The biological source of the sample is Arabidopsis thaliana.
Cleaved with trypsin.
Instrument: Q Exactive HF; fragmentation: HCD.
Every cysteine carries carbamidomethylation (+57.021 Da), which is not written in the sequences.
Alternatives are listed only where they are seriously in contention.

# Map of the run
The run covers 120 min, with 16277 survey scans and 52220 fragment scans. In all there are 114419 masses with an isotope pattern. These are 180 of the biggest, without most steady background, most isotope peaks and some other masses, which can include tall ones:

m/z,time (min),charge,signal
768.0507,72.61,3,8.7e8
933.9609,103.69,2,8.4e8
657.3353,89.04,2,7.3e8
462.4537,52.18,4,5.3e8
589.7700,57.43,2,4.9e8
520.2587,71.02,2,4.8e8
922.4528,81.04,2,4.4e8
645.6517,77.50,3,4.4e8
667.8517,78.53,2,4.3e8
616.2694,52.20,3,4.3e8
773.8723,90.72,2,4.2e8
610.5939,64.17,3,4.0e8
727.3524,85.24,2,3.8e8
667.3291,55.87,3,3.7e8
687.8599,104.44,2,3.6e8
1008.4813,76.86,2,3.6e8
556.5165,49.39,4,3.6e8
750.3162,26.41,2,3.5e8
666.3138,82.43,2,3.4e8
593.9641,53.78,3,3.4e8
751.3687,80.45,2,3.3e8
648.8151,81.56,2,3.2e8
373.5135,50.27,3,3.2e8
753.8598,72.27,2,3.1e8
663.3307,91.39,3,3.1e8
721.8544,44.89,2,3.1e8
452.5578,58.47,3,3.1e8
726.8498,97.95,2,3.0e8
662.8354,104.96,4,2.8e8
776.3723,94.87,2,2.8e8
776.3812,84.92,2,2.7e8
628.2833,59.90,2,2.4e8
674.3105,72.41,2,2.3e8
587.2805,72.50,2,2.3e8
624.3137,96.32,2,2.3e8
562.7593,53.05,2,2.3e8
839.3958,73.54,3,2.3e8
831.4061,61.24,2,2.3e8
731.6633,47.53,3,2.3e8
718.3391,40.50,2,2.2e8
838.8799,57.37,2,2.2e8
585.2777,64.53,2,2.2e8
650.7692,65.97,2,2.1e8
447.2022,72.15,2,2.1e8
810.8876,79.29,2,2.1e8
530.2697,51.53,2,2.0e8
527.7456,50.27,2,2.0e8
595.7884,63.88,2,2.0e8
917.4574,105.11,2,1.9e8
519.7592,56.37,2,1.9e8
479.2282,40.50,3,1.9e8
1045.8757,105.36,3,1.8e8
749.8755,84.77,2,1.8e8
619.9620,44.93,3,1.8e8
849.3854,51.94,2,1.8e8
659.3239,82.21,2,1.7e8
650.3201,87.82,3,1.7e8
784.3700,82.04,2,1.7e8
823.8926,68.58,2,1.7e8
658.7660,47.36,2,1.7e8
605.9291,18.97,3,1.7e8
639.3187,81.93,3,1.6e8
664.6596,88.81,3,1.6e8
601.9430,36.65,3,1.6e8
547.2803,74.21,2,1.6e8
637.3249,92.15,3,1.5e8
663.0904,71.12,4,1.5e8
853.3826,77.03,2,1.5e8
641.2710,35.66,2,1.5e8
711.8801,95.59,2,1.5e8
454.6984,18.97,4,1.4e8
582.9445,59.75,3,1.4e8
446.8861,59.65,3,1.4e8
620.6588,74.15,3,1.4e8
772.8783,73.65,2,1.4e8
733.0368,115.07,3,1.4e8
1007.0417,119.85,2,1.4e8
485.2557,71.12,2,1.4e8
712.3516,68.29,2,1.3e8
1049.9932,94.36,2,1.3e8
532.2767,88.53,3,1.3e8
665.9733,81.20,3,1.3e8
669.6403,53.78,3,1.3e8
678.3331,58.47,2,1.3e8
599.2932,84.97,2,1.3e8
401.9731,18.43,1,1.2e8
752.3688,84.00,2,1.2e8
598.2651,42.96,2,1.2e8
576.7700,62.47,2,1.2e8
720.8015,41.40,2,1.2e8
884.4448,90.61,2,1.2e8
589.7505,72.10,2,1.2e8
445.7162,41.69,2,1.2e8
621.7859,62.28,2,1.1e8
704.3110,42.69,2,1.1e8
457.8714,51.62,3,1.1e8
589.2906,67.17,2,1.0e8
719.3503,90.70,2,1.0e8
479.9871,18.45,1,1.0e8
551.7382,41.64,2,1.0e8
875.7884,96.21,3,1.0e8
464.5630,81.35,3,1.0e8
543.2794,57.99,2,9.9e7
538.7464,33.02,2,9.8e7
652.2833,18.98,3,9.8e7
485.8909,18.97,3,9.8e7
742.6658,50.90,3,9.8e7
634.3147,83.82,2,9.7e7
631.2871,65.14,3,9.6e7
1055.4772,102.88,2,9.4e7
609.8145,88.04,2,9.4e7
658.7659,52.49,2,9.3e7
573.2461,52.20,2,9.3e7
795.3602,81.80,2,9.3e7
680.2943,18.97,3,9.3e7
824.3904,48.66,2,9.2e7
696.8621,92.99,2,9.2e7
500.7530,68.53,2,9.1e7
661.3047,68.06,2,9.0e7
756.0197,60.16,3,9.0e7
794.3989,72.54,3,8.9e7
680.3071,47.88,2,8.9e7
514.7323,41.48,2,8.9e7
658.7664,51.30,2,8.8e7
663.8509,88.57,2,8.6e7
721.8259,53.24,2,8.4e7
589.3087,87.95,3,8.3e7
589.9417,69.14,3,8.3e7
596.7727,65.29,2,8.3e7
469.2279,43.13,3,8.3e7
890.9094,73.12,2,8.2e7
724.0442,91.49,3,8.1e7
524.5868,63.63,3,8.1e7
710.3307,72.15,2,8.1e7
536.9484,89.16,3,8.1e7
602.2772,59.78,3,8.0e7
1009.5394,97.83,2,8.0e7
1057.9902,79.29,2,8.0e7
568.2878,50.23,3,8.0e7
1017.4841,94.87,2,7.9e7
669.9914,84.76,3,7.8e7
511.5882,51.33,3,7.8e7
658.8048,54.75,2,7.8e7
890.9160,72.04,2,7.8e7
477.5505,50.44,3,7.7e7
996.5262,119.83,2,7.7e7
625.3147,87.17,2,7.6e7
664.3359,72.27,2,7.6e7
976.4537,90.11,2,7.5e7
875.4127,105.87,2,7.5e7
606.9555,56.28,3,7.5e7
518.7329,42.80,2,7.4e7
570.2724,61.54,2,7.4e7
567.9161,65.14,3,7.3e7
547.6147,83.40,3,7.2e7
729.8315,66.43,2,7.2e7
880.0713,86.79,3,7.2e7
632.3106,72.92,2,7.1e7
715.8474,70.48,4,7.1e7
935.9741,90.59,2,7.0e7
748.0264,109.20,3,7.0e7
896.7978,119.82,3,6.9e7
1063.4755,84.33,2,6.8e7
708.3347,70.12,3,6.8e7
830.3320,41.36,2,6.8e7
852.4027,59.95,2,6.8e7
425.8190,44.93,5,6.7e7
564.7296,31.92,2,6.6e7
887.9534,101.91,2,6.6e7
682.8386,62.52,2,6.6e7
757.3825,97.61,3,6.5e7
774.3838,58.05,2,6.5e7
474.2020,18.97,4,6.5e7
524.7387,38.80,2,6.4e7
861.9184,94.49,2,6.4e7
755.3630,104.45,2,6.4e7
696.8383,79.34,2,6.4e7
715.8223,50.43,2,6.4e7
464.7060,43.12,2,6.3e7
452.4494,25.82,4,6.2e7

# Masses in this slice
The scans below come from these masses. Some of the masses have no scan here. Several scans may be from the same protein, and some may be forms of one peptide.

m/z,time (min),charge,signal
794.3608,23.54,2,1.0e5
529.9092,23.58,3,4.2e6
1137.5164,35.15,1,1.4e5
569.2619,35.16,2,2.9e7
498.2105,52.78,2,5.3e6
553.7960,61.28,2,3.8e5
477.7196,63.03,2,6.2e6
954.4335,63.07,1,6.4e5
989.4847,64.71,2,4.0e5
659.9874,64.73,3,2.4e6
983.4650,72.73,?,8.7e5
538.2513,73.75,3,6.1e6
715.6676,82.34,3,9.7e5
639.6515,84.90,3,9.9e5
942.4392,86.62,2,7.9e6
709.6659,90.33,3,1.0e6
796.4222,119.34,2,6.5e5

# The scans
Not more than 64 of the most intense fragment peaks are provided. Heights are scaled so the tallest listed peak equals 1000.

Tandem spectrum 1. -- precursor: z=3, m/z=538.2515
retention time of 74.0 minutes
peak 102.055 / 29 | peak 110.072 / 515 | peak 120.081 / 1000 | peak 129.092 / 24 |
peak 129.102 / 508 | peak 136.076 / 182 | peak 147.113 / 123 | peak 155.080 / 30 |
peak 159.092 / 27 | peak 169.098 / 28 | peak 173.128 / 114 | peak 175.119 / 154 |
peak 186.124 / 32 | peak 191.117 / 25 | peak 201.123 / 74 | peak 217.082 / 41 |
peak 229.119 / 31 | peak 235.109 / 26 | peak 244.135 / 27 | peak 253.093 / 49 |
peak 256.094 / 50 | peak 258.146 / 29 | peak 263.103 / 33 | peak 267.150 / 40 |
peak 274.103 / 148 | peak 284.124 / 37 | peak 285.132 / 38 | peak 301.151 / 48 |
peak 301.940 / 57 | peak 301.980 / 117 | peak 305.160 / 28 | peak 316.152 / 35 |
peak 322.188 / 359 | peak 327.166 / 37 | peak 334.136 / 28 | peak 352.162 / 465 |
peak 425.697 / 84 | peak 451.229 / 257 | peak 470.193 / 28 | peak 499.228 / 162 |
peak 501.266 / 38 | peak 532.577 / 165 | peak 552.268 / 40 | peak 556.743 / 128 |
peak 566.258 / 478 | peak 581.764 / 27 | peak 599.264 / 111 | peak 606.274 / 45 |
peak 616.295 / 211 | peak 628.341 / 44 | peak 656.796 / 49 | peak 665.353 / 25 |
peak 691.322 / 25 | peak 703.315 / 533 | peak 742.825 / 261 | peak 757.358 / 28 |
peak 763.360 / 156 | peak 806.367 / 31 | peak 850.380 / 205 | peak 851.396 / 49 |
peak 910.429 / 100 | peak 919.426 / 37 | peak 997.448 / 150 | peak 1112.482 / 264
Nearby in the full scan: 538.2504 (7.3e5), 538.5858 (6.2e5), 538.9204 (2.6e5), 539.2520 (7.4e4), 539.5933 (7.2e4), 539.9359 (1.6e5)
Possible sequences: {"KGDTVDFFHDEFR": "99%"}
Peak identities: 102.055 (immonium E) | 110.072 (immonium H) | 120.081 (immonium F) | 169.098 (b(2)-NH3) | 173.128 (internal TV-CO) | 175.119 (y(1)) | 186.124 (b(2)) | 201.123 (internal TV) | 217.082 (internal DT) | 235.109 (internal DF-CO) | 253.093 (internal HD) | 256.094 (internal GDT-H2O) | 263.103 (internal DF) | 274.103 (internal GDT) | 284.124 (b(3)-NH3) | 285.132 (internal FH) | 301.151 (b(3)) | 305.160 (y(2)-NH3) | 316.152 (internal DTV) | 322.188 (y(2)) | 352.162 (y(5)++) | 425.697 (y(6)++) | 451.229 (y(3)) | 499.228 (y(7)++) | 501.266 (b(5)) | 532.577 (prec-NH3+++) | 556.743 (y(8)++) | 566.258 (y(4)) | 581.764 (b(10)++) | 599.264 (b(6)-NH3) | 606.274 (y(9)++) | 616.295 (b(6)) | 656.796 (y(10)++) | 703.315 (y(5)) | 742.825 (y(12)++) | 763.360 (b(7)) | 850.380 (y(6)) | 910.429 (b(8)) | 997.448 (y(7)) | 1112.482 (y(8))

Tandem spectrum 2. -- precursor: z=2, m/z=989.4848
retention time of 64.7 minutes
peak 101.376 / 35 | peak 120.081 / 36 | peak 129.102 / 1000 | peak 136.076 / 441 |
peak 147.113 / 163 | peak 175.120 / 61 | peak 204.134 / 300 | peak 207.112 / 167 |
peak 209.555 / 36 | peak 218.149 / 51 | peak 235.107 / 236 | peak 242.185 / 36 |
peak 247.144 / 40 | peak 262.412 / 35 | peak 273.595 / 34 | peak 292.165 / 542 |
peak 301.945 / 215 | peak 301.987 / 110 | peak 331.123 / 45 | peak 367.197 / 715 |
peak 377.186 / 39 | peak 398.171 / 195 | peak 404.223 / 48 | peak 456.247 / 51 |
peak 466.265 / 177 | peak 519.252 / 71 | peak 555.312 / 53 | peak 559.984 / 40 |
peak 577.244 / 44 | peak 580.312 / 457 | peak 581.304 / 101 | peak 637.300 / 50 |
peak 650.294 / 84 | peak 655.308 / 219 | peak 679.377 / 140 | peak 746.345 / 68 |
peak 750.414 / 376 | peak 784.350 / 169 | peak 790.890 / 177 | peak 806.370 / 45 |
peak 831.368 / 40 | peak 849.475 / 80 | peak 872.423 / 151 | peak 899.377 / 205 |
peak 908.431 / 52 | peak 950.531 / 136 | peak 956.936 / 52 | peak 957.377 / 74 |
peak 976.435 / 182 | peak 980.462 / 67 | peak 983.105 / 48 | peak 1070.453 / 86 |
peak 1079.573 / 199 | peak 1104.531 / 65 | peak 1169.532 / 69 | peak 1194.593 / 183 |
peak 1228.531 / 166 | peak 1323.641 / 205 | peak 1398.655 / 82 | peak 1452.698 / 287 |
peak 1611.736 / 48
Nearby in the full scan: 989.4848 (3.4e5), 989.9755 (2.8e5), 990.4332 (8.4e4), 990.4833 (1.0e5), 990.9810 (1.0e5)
Possible sequences: {"SFYKEEDETVAVNVYGK": "90%"}
Peak identities: 120.081 (immonium F) | 129.102 (y(1)-H2O) | 136.076 (immonium Y) | 147.113 (y(1)) | 204.134 (y(2)) | 207.112 (a(2)) | 235.107 (b(2)) | 292.165 (internal YK) | 367.197 (y(3)) | 398.171 (b(3)) | 466.265 (y(4)) | 580.312 (y(5)) | 637.300 (b(5)-H2O) | 650.294 (b(11)++) | 655.308 (b(5)) | 679.377 (y(6)) | 750.414 (y(7)) | 784.350 (b(6)) | 790.890 (y(14)++) | 849.475 (y(8)) | 872.423 (y(15)++) | 899.377 (b(7)) | 950.531 (y(9)) | 980.462 (prec-H2O++) | 1079.573 (y(10)) | 1194.593 (y(11)) | 1228.531 (b(10)) | 1323.641 (y(12)) | 1611.736 (b(14))
Apparently also in the isolation window: KLCEYDVICYDDQTR [z=2] - 175.120 (y(1)) | 242.185 (b(2)) | 404.223 (y(3)) | 519.252 (y(4)) | 957.377 (y(7)) | 1070.453 (y(8))

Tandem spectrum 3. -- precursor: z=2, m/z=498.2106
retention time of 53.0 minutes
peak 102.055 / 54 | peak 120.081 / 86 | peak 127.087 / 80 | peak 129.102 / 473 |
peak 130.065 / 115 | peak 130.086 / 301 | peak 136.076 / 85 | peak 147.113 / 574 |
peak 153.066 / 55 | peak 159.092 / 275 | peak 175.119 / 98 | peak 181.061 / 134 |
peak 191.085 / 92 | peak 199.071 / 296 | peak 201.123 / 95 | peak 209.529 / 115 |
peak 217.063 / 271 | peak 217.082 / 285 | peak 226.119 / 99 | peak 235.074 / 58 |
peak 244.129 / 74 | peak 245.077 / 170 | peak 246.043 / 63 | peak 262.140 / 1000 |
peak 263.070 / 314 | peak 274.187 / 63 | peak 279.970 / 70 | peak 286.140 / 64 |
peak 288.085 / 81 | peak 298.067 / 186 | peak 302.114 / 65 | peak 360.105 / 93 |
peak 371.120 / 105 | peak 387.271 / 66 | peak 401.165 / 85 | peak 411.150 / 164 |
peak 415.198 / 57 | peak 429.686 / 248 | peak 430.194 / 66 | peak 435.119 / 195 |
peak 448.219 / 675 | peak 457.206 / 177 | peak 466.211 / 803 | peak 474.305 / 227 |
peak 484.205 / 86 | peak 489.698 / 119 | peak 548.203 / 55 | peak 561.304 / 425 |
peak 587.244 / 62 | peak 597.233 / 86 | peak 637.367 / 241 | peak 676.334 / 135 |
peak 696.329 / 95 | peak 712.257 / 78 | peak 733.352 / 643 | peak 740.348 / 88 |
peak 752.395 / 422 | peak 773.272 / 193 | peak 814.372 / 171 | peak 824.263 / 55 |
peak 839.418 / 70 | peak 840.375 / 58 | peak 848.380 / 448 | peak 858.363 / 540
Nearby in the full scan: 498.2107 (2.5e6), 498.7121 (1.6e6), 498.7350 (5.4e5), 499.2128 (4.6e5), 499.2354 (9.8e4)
Possible sequences: {"M(ox)DGDLWDK": "99%"}
Peak identities: 129.102 (y(1)-H2O) | 130.086 (y(1)-NH3) | 147.113 (y(1)) | 159.092 (immonium W) | 199.071 (b(2)-CH4SO) | 235.074 (a(2)) | 244.129 (y(2)-H2O) | 262.140 (y(2)) | 263.070 (b(2)) | 286.140 (internal GDL) | 288.085 (internal DGD) | 302.114 (internal WD) | 371.120 (b(4)-CH4SO) | 401.165 (internal DGDL) | 415.198 (internal DLW) | 435.119 (b(4)) | 448.219 (y(3)) | 466.211 (prec-CH4SO++) | 484.205 (b(5)-CH4SO) | 489.698 (prec-NH3++) | 548.203 (b(5)) | 561.304 (y(4)) | 676.334 (y(5)) | 733.352 (y(6)) | 848.380 (y(7))

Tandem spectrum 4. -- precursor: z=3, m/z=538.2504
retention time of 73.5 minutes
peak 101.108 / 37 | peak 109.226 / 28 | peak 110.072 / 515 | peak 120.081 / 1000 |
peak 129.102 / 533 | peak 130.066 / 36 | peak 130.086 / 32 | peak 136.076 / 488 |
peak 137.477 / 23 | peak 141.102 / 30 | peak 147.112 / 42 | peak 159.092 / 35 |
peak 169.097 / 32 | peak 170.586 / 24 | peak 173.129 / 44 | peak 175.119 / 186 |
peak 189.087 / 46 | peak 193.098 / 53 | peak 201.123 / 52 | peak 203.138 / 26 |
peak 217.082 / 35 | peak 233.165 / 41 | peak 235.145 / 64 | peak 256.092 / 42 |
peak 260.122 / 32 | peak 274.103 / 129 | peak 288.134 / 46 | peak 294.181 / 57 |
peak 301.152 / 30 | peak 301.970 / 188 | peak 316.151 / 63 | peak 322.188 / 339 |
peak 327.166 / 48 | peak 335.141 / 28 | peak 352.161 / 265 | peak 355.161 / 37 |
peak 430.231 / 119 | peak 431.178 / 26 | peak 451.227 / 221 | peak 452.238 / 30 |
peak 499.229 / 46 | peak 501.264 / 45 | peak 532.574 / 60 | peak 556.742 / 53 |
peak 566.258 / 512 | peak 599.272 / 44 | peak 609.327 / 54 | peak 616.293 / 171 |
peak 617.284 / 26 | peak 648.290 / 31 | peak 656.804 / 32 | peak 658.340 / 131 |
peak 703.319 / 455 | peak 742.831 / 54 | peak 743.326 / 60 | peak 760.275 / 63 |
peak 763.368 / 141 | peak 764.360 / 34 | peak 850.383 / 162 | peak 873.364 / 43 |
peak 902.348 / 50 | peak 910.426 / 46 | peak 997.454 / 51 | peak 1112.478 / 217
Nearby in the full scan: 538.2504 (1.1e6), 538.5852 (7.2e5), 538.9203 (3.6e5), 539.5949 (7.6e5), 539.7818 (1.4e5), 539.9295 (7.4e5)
The same precursor as scan 1. Recurring here: that scan's y(5)++, y(6), y(7), y(7)++, y(8), y(8)++, y(10)++ and y(12)++.
Possible sequences: {"KGDTVDFFHDEFR": "99%"}
Peak identities: 101.108 (a(1)) | 110.072 (immonium H) | 120.081 (immonium F) | 169.097 (b(2)-NH3) | 173.129 (internal TV-CO) | 175.119 (y(1)) | 189.087 (internal DT-CO) | 201.123 (internal TV) | 217.082 (internal DT) | 256.092 (internal GDT-H2O) | 274.103 (internal GDT) | 301.152 (b(3)) | 316.151 (internal DTV) | 322.188 (y(2)) | 352.161 (y(5)++) | 431.178 (internal DTVD) | 451.227 (y(3)) | 499.229 (y(7)++) | 501.264 (b(5)) | 532.574 (prec-NH3+++) | 556.742 (y(8)++) | 566.258 (y(4)) | 599.272 (b(6)-NH3) | 616.293 (b(6)) | 648.290 (y(10)-NH3++) | 656.804 (y(10)++) | 703.319 (y(5)) | 742.831 (y(12)++) | 763.368 (b(7)) | 850.383 (y(6)) | 910.426 (b(8)) | 997.454 (y(7)) | 1112.478 (y(8))

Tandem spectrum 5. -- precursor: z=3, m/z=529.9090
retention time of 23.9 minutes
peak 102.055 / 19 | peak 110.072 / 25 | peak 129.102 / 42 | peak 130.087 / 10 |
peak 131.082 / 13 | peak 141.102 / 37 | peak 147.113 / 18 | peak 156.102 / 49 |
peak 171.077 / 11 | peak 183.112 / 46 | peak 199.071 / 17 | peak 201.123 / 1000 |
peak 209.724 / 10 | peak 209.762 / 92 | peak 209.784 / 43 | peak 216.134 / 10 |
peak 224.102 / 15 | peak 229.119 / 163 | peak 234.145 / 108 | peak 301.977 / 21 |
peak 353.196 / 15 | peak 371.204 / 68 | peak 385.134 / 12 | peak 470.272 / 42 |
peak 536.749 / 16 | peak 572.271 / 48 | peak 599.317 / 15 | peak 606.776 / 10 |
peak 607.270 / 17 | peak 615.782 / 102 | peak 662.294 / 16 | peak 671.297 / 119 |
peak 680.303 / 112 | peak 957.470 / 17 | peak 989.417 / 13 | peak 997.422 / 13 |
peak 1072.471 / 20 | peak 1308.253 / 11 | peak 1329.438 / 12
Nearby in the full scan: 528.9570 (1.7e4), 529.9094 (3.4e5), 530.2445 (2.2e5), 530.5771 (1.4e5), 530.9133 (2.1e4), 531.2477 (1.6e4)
Possible sequences: {"DIESADDDKEVHSK": "99%"}
Peak identities: 102.055 (immonium E) | 110.072 (immonium H) | 129.102 (y(1)-H2O) | 130.087 (y(1)-NH3) | 147.113 (y(1)) | 201.123 (a(2)) | 216.134 (y(2)-H2O) | 229.119 (b(2)) | 234.145 (y(2)) | 353.196 (y(3)-H2O) | 371.204 (y(3)) | 470.272 (y(4)) | 536.749 (y(9)++) | 572.271 (y(10)++) | 599.317 (y(5)) | 606.776 (y(11)-H2O++) | 607.270 (y(11)-NH3++) | 615.782 (y(11)++) | 671.297 (y(12)-H2O++) | 680.303 (y(12)++) | 957.470 (y(8)) | 989.417 (b(9))

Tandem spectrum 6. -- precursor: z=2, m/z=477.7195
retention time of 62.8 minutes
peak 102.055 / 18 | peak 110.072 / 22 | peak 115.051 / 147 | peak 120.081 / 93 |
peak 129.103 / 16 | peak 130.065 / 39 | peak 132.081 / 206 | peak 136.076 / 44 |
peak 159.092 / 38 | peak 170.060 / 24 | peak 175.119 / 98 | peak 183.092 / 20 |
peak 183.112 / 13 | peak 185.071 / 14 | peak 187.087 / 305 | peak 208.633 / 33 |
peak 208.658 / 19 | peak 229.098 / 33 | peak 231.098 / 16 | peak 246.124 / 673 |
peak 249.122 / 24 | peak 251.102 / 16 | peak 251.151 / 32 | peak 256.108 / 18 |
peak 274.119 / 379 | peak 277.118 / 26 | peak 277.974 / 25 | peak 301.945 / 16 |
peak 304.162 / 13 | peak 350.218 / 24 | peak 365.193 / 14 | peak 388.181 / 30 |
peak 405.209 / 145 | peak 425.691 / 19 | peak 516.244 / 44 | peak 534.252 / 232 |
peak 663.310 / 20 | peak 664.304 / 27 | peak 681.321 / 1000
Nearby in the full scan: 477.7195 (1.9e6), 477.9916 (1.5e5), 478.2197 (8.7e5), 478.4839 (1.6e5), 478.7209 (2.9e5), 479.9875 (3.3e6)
Possible sequences: {"SWFETER": "99%"}
Peak identities: 102.055 (immonium E) | 120.081 (immonium F) | 159.092 (immonium W) | 175.119 (y(1)) | 231.098 (internal ET) | 246.124 (a(2)) | 249.122 (internal FE-CO) | 256.108 (b(2)-H2O) | 274.119 (b(2)) | 277.118 (internal FE) | 304.162 (y(2)) | 388.181 (y(3)-NH3) | 405.209 (y(3)) | 425.691 (y(6)-NH3++) | 516.244 (y(4)-H2O) | 534.252 (y(4)) | 663.310 (y(5)-H2O) | 681.321 (y(5))

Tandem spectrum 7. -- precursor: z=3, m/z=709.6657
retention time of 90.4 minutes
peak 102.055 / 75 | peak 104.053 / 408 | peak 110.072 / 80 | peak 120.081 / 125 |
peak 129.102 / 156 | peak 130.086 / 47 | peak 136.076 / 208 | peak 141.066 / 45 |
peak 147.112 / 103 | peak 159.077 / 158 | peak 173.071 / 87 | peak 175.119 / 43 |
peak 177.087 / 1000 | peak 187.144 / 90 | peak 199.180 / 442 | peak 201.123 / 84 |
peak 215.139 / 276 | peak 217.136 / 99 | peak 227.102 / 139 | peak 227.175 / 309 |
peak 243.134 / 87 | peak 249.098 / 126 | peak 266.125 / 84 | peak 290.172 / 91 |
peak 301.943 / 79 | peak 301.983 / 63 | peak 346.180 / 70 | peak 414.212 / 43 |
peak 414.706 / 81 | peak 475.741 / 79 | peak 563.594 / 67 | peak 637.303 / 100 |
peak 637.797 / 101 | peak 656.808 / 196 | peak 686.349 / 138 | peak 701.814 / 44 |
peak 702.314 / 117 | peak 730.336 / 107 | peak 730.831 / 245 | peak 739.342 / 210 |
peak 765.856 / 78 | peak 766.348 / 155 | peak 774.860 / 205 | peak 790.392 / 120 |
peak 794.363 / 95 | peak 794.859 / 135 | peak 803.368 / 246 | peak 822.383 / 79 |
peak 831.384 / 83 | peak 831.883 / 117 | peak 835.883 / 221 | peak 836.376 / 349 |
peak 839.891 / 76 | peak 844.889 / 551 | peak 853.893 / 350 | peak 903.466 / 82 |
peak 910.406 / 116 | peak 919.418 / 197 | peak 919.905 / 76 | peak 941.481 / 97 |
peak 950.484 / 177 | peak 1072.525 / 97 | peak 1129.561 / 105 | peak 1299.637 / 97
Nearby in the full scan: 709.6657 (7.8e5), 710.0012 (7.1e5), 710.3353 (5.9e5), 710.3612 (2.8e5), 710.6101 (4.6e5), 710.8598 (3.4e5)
Possible sequences: {"QHSLLHEIMSDEGAGTMITG": "90%"}
Peak identities: 102.055 (immonium E) | 104.053 (immonium M) | 110.072 (immonium H) | 159.077 (y(2)-H2O) | 177.087 (y(2)) | 187.144 (internal IT-CO) | 199.180 (internal LL-CO) | 201.123 (internal SL) | 215.139 (internal IT) | 227.175 (internal LL) | 243.134 (internal EI) | 249.098 (b(2)-NH3) | 266.125 (b(2)) | 290.172 (y(3)) | 346.180 (internal TMI) | 414.212 (b(7)-H2O++) | 414.706 (b(7)-NH3++) | 637.303 (b(11)-H2O++) | 637.797 (b(11)-NH3++) | 702.314 (b(12)-NH3++) | 730.336 (b(13)-H2O++) | 730.831 (b(13)-NH3++) | 739.342 (b(13)++) | 765.856 (b(14)-H2O++) | 766.348 (b(14)-NH3++) | 774.860 (b(14)++) | 794.363 (b(15)-H2O++) | 794.859 (b(15)-NH3++) | 803.368 (b(15)++) | 822.383 (y(16)-H2O++) | 831.384 (y(16)++) | 831.883 (y(16)++ isotope) | 836.376 (y(9)) | 844.889 (b(16)-H2O++) | 853.893 (b(16)++) | 910.406 (b(17)-H2O++) | 919.418 (b(17)++) | 941.481 (b(8)-NH3) | 1072.525 (b(9)-NH3)

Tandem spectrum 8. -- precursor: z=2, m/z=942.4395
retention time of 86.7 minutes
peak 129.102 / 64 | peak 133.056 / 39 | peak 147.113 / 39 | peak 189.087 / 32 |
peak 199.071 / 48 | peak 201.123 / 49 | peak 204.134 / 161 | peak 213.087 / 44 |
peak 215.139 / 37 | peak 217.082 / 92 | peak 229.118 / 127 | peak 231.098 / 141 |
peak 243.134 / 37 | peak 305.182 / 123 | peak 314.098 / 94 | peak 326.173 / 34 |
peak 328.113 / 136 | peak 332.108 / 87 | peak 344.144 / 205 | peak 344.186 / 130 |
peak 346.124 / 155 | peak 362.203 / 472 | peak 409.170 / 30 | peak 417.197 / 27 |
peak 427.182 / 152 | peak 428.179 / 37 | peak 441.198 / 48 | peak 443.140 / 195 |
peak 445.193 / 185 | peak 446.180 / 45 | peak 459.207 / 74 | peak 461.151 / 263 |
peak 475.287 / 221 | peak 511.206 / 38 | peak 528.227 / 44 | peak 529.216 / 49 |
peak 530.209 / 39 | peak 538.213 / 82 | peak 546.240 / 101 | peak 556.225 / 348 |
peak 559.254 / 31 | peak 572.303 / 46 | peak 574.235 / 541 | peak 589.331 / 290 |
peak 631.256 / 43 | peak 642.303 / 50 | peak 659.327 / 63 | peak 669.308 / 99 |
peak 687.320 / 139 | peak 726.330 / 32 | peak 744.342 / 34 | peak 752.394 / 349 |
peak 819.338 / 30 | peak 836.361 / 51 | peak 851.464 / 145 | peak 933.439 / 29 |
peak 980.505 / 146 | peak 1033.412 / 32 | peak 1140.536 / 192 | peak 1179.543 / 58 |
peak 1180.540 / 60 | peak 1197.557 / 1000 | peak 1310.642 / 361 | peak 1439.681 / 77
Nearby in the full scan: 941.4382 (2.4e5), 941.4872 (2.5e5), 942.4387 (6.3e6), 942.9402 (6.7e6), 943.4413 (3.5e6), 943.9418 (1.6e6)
Possible sequences: {"LDDTEIGCEVYNLGTGK": "99%"}
Peak identities: 129.102 (y(1)-H2O) | 147.113 (y(1)) | 189.087 (internal DT-CO) | 199.071 (internal DT-H2O) | 201.123 (a(2)) | 204.134 (y(2)) | 213.087 (internal TE-H2O) | 215.139 (internal EI-CO) | 217.082 (internal DT) | 229.118 (b(2)) | 231.098 (internal TE) | 243.134 (internal EI) | 305.182 (y(3)) | 314.098 (internal DDT-H2O) | 328.113 (internal DTE-H2O) | 332.108 (internal DDT) | 344.144 (b(3)) | 346.124 (internal DTE) | 362.203 (y(4)) | 417.197 (a(4)) | 427.182 (b(4)-H2O) | 445.193 (b(4)) | 459.207 (internal DTEI) | 461.151 (internal DDTE) | 475.287 (y(5)) | 546.240 (a(5)) | 556.225 (b(5)-H2O) | 572.303 (y(6)-NH3) | 574.235 (b(5)) | 589.331 (y(6)) | 659.327 (a(6)) | 669.308 (b(6)-H2O) | 687.320 (b(6)) | 726.330 (b(7)-H2O) | 744.342 (b(7)) | 752.394 (y(7)) | 851.464 (y(8)) | 933.439 (prec-H2O++) | 980.505 (y(9)) | 1033.412 (b(9)) | 1140.536 (y(10)) | 1179.543 (y(11)-H2O) | 1180.540 (y(11)-NH3) | 1197.557 (y(11)) | 1310.642 (y(12)) | 1439.681 (y(13))

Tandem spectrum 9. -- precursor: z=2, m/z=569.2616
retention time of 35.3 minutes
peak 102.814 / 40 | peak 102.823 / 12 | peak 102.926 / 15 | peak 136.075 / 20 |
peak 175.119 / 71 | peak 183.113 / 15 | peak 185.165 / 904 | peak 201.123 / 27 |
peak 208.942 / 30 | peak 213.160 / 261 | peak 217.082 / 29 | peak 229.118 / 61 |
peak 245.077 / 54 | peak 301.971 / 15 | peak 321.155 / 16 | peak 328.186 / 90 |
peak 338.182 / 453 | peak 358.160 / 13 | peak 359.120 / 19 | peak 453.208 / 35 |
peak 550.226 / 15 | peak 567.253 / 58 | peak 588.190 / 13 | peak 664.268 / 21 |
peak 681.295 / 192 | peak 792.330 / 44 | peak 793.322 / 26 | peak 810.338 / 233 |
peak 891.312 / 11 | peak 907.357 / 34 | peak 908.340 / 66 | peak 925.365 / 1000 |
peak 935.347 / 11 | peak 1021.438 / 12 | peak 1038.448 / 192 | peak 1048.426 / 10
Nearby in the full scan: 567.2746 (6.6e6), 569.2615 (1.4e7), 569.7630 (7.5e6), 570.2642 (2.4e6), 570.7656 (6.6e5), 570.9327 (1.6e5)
Possible sequences: {"VLDENNDYR": "99%"}
Peak identities: 136.075 (immonium Y) | 175.119 (y(1)) | 185.165 (a(2)) | 201.123 (internal LD-CO) | 213.160 (b(2)) | 217.082 (internal DE-CO) | 229.118 (internal LD) | 245.077 (internal DE) | 321.155 (y(2)-NH3) | 328.186 (b(3)) | 338.182 (y(2)) | 358.160 (internal LDE) | 359.120 (internal DEN) | 453.208 (y(3)) | 550.226 (y(4)-NH3) | 567.253 (y(4)) | 664.268 (y(5)-NH3) | 681.295 (y(5)) | 792.330 (y(6)-H2O) | 810.338 (y(6)) | 907.357 (y(7)-H2O) | 908.340 (y(7)-NH3) | 925.365 (y(7)) | 1038.448 (y(8))

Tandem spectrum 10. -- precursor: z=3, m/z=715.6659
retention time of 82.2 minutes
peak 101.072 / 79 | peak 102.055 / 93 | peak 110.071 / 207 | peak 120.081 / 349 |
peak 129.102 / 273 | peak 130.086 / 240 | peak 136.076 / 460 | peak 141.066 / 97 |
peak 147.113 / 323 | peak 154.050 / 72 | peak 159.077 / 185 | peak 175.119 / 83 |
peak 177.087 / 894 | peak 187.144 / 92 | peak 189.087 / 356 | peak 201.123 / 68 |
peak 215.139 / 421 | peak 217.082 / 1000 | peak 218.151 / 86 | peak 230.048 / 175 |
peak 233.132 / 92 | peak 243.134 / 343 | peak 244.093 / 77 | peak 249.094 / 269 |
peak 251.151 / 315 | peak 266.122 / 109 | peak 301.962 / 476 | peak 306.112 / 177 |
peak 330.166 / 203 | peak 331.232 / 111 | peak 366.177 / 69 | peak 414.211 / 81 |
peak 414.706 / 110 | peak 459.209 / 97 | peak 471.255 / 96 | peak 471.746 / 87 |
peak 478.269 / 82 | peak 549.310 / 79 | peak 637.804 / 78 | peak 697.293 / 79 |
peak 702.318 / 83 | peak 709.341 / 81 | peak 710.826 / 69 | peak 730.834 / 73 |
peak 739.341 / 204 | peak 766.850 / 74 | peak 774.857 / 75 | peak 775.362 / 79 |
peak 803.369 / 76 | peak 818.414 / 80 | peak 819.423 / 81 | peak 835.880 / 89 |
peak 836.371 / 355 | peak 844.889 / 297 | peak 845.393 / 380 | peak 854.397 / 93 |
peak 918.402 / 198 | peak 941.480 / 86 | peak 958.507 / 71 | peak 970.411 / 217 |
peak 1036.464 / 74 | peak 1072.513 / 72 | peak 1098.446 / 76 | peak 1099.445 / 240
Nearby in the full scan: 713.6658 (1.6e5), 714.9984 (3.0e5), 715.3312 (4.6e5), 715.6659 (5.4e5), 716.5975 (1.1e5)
Possible sequences: {"QHSLLHEIMSDEGAGTM(ox)ITG as its M+2 isotope": "90%"}
Peak identities: 101.072 (a(1)) | 102.055 (immonium E) | 110.071 (immonium H) | 159.077 (y(2)-H2O) | 177.087 (y(2)) | 249.094 (b(2)-NH3) | 266.122 (b(2)) | 306.112 (internal GTM(ox)) | 414.211 (b(7)-H2O++) | 414.706 (b(7)-NH3++) | 637.804 (b(11)-NH3++) | 702.318 (b(12)-NH3++) | 710.826 (b(12)++) | 730.834 (b(13)-NH3++) | 739.341 (b(13)++) | 774.857 (b(14)++) | 775.362 (b(14)++ isotope) | 803.369 (b(15)++) | 844.889 (b(16)-H2O++) | 845.393 (b(16)-H2O++ isotope) | 918.402 (b(17)-H2O++) | 941.480 (b(8)-NH3) | 958.507 (b(8)) | 1072.513 (b(9)-NH3)

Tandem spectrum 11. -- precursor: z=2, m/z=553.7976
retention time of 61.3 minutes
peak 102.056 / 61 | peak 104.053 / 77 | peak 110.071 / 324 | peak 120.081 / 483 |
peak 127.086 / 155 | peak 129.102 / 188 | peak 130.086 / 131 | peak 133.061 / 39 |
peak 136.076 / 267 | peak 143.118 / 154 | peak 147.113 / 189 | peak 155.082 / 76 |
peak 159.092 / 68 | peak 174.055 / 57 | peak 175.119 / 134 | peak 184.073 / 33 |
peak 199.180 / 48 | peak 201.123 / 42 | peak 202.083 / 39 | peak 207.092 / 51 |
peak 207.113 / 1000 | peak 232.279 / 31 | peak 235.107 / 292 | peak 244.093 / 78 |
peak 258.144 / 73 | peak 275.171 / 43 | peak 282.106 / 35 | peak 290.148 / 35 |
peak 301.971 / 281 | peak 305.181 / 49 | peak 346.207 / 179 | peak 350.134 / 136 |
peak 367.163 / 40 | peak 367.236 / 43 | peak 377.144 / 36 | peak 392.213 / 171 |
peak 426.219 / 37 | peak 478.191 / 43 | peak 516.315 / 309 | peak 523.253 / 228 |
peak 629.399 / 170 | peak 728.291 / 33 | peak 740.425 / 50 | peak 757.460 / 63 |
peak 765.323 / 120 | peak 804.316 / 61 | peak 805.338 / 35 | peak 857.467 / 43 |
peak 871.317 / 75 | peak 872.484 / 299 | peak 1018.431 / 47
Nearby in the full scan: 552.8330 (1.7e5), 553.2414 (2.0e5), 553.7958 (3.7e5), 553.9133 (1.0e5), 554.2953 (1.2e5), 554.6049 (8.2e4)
Possible sequences: {"SFDQIGLAQK": "99%"}
Peak identities: 120.081 (immonium F) | 129.102 (y(1)-H2O) | 130.086 (y(1)-NH3) | 147.113 (y(1)) | 207.113 (a(2)) | 235.107 (b(2)) | 244.093 (internal DQ) | 258.144 (y(2)-NH3) | 275.171 (y(2)) | 346.207 (y(3)) | 350.134 (b(3)) | 478.191 (b(4)) | 516.315 (y(5)) | 629.399 (y(6)) | 740.425 (y(7)-NH3) | 757.460 (y(7)) | 872.484 (y(8))

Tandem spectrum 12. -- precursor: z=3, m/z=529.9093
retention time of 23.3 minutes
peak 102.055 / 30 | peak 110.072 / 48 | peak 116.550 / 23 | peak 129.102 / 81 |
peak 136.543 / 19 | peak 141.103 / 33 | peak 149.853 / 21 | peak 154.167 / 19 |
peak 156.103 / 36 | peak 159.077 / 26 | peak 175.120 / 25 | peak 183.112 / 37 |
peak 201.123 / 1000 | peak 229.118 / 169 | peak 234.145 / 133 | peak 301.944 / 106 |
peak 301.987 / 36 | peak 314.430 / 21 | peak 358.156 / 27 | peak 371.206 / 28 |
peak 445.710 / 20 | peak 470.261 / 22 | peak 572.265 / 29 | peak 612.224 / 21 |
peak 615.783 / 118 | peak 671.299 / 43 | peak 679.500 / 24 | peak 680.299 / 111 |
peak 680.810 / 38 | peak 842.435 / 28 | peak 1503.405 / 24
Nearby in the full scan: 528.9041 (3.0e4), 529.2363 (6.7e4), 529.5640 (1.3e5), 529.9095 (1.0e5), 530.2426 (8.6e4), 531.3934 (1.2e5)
Same precursor as scan 5. The peaks in common include that scan's b(2), y(2), y(3), y(10)++, y(11)++ and y(12)++.
Possible sequences: {"DIESADDDKEVHSK": "90%"}
Peak identities: 102.055 (immonium E) | 110.072 (immonium H) | 129.102 (y(1)-H2O) | 159.077 (internal SA) | 201.123 (a(2)) | 229.118 (b(2)) | 234.145 (y(2)) | 358.156 (b(3)) | 371.206 (y(3)) | 572.265 (y(10)++) | 615.783 (y(11)++) | 671.299 (y(12)-H2O++) | 680.299 (y(12)++) | 842.435 (y(7))

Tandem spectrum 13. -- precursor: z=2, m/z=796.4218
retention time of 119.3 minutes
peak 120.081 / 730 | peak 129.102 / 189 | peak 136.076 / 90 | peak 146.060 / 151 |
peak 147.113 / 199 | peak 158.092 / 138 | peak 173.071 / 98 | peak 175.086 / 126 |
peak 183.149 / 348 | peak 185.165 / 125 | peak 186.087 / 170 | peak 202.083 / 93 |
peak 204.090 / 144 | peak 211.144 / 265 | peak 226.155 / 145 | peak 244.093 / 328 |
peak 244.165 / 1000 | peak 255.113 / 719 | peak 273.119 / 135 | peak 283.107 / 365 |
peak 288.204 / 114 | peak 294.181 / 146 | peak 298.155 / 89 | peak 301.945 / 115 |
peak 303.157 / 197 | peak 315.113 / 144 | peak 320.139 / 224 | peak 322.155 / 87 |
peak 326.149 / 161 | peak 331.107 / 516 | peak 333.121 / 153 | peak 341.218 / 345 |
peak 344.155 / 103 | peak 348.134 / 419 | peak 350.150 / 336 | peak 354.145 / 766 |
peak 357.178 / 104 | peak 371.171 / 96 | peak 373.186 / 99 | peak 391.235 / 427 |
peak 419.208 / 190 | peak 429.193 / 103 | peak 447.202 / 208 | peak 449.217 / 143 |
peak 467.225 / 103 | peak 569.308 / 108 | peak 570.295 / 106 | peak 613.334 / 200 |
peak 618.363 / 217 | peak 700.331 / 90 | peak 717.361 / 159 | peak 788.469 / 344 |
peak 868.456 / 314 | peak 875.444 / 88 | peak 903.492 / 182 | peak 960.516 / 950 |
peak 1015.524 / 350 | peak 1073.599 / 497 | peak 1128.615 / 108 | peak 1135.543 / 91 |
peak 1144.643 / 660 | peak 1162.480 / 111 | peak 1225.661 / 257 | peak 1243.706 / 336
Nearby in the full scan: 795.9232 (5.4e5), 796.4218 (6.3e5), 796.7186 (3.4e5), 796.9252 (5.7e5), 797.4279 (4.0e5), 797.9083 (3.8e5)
Possible sequences: {"KYNNVLLDGRPM(ox)R": "25%", "KPRSTFQNNTTAAR": "15%"}
The evidence is split between these peptides.
Peak identities for the leading candidate: 136.076 (immonium Y) | 158.092 (y(1)-NH3) | 322.155 (y(2)) | 419.208 (y(3)) | 960.516 (b(8))
Apparently also in the isolation window: NADDDEKTSSVPLFGEIFGAFK [z=3] - 147.113 (y(1)) | 186.087 (b(2)) | 294.181 (y(2)) | 569.308 (y(5)) | 868.456 (y(8)) | 1015.524 (y(9)) | 1128.615 (y(10)) | 1162.480 (b(11)) | 1225.661 (y(11))

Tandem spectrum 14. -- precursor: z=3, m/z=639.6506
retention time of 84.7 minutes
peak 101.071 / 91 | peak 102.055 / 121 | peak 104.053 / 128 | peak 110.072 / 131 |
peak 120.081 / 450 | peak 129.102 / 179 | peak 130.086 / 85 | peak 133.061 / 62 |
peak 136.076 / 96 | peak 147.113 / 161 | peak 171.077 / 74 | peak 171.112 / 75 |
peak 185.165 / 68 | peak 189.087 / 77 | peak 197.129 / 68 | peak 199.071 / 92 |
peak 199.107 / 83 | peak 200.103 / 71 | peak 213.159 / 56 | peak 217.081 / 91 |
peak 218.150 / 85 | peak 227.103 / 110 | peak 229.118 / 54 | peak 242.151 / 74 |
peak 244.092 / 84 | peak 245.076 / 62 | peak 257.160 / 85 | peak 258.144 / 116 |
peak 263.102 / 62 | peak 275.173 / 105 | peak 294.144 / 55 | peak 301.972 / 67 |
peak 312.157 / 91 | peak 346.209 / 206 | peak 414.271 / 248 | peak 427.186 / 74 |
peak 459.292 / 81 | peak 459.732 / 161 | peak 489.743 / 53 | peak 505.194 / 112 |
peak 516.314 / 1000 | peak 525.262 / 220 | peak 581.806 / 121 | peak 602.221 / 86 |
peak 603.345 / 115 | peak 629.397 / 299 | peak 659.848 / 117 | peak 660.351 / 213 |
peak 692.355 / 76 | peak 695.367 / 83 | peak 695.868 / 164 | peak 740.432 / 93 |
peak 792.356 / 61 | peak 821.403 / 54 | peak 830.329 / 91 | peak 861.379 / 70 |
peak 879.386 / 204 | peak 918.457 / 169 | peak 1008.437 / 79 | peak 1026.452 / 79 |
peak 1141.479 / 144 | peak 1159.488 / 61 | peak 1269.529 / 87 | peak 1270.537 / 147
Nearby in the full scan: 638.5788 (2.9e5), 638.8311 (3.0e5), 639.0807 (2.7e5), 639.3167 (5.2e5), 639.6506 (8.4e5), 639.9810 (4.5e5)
Possible sequences: {"ESIDLHDSFDQIGLAQK as its M+1 isotope": "90%"}
Peak identities: 101.071 (immonium Q) | 102.055 (a(1)) | 110.072 (immonium H) | 120.081 (immonium F) | 129.102 (y(1)-H2O) | 130.086 (y(1)-NH3) | 147.113 (y(1)) | 171.112 (internal IG) | 189.087 (a(2)) | 199.071 (b(2)-H2O) | 200.103 (internal AQ) | 217.081 (b(2)) | 229.118 (internal ID) | 242.151 (internal QI) | 244.092 (internal DQ) | 257.160 (y(2)-H2O) | 258.144 (y(2)-NH3) | 263.102 (internal FD) | 275.173 (y(2)) | 312.157 (b(3)-H2O) | 346.209 (y(3)) | 427.186 (b(4)-H2O) | 459.292 (y(4)) | 516.314 (y(5)) | 629.397 (y(6)) | 740.432 (y(7)-NH3) | 792.356 (b(7)-H2O) | 879.386 (b(8)-H2O) | 1026.452 (b(9)-H2O) | 1141.479 (b(10)-H2O) | 1159.488 (b(10)) | 1269.529 (b(11)-H2O) | 1270.537 (b(11)-H2O isotope)

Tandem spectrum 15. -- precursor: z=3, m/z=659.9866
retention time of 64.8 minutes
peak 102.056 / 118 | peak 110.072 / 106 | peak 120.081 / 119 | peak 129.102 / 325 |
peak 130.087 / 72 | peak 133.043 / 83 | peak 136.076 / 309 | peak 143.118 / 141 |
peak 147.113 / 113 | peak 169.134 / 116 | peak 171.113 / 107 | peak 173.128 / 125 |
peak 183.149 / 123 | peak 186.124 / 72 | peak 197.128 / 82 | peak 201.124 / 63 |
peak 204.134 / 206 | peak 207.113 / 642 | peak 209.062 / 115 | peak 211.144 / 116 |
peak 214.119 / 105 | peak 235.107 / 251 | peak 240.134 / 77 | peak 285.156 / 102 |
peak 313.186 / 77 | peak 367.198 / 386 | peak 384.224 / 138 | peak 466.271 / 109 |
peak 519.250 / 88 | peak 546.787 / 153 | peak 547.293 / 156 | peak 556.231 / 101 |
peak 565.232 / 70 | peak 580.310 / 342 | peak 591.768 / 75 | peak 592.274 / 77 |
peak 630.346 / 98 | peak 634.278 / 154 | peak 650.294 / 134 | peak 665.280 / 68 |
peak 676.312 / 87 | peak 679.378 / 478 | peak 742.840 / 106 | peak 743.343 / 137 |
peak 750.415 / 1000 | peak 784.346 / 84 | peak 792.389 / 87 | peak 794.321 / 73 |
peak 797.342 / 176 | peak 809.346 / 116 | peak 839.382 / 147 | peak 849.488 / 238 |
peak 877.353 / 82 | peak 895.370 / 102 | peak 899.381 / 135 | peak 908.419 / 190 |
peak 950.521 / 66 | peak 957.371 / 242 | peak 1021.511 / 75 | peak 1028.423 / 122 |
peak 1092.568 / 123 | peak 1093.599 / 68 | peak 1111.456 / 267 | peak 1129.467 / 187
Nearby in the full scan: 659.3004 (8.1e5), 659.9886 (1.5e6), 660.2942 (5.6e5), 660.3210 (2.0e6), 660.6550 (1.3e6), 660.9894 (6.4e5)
Same neutral mass as scan 2, in a different charge state and at about the same time. The peaks in common include that scan's y(2), y(3), y(4), y(5), y(6), y(7), y(8) and y(9).
Possible sequences: {"SFYKEEDETVAVNVYGK": "99%"}
Peak identities: 102.056 (immonium E) | 120.081 (immonium F) | 129.102 (y(1)-H2O) | 130.087 (y(1)-NH3) | 136.076 (immonium Y) | 143.118 (internal VA-CO) | 147.113 (y(1)) | 171.113 (internal VA) | 173.128 (internal TV-CO) | 186.124 (y(2)-H2O) | 201.124 (internal TV) | 204.134 (y(2)) | 207.113 (a(2)) | 214.119 (internal VN) | 235.107 (b(2)) | 285.156 (internal AVN) | 313.186 (internal VNV) | 367.198 (y(3)) | 384.224 (internal VAVN) | 466.271 (y(4)) | 556.231 (b(9)-H2O++) | 565.232 (b(9)++) | 580.310 (y(5)) | 650.294 (b(11)++) | 679.378 (y(6)) | 750.415 (y(7)) | 784.346 (b(6)) | 849.488 (y(8)) | 899.381 (b(7)) | 950.521 (y(9)) | 1028.423 (b(8)) | 1111.456 (b(9)-H2O) | 1129.467 (b(9))
Apparently also in the isolation window: KLCEYDVICYDDQTR [z=3] - 519.250 (y(4)) | 634.278 (y(5)) | 797.342 (y(6)) | 809.346 (b(6)) | 908.419 (b(7)) | 957.371 (y(7))

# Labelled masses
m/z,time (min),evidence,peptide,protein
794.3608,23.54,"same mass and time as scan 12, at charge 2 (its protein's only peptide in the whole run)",DIESADDDKEVHSK,ENODL18 (rests on one peptide)
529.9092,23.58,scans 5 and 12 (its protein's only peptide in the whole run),DIESADDDKEVHSK,ENODL18 (rests on one peptide)
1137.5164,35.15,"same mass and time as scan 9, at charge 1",VLDENNDYR,CHC2
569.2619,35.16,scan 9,VLDENNDYR,CHC2
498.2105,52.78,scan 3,M(ox)DGDLWDK,CHC2
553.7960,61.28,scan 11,SFDQIGLAQK,CHC2 (or a close relative)
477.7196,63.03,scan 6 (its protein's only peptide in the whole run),SWFETER,GRH1 (rests on one peptide)
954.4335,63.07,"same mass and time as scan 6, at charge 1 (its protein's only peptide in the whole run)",SWFETER,GRH1 (rests on one peptide)
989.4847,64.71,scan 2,SFYKEEDETVAVNVYGK,RmlD-like substrate binding domain-containing protein (A0A5S9XNN3)
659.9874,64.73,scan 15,SFYKEEDETVAVNVYGK,RmlD-like substrate binding domain-containing protein (A0A5S9XNN3)
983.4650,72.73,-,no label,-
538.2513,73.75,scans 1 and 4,KGDTVDFFHDEFR,RmlD-like substrate binding domain-containing protein (A0A5S9XNN3)
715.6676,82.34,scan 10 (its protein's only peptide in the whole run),QHSLLHEIMSDEGAGTM(ox)ITG as its M+2 isotope,NAGK (rests on one peptide)
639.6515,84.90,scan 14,ESIDLHDSFDQIGLAQK as its M+1 isotope,CHC2 (or a close relative)
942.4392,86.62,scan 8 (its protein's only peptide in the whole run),LDDTEIGCEVYNLGTGK,UGE4 (rests on one peptide)
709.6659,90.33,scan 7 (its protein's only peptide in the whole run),QHSLLHEIMSDEGAGTMITG,NAGK (rests on one peptide)
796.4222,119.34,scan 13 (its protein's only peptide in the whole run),KYNNVLLDGRPM(ox)R (only a guess),"ALY4, if the peptide is right (rests on one peptide)"

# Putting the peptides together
- Scans 1, 2, 4 and 15: 2 peptides of RmlD-like substrate binding domain-containing protein (C24_LOCUS16697, A0A5S9XNN3). These scans cover residues 164-180 and 228-240 of its 352 residues.
- Scans 3, 9, 11 and 14: 4 peptides of Clathrin heavy chain 2 (CHC2, Q0WLB5). These scans cover residues 965-981 and 1496-1512 of its 1703 residues. 2 of the peptides could also come from a close relative.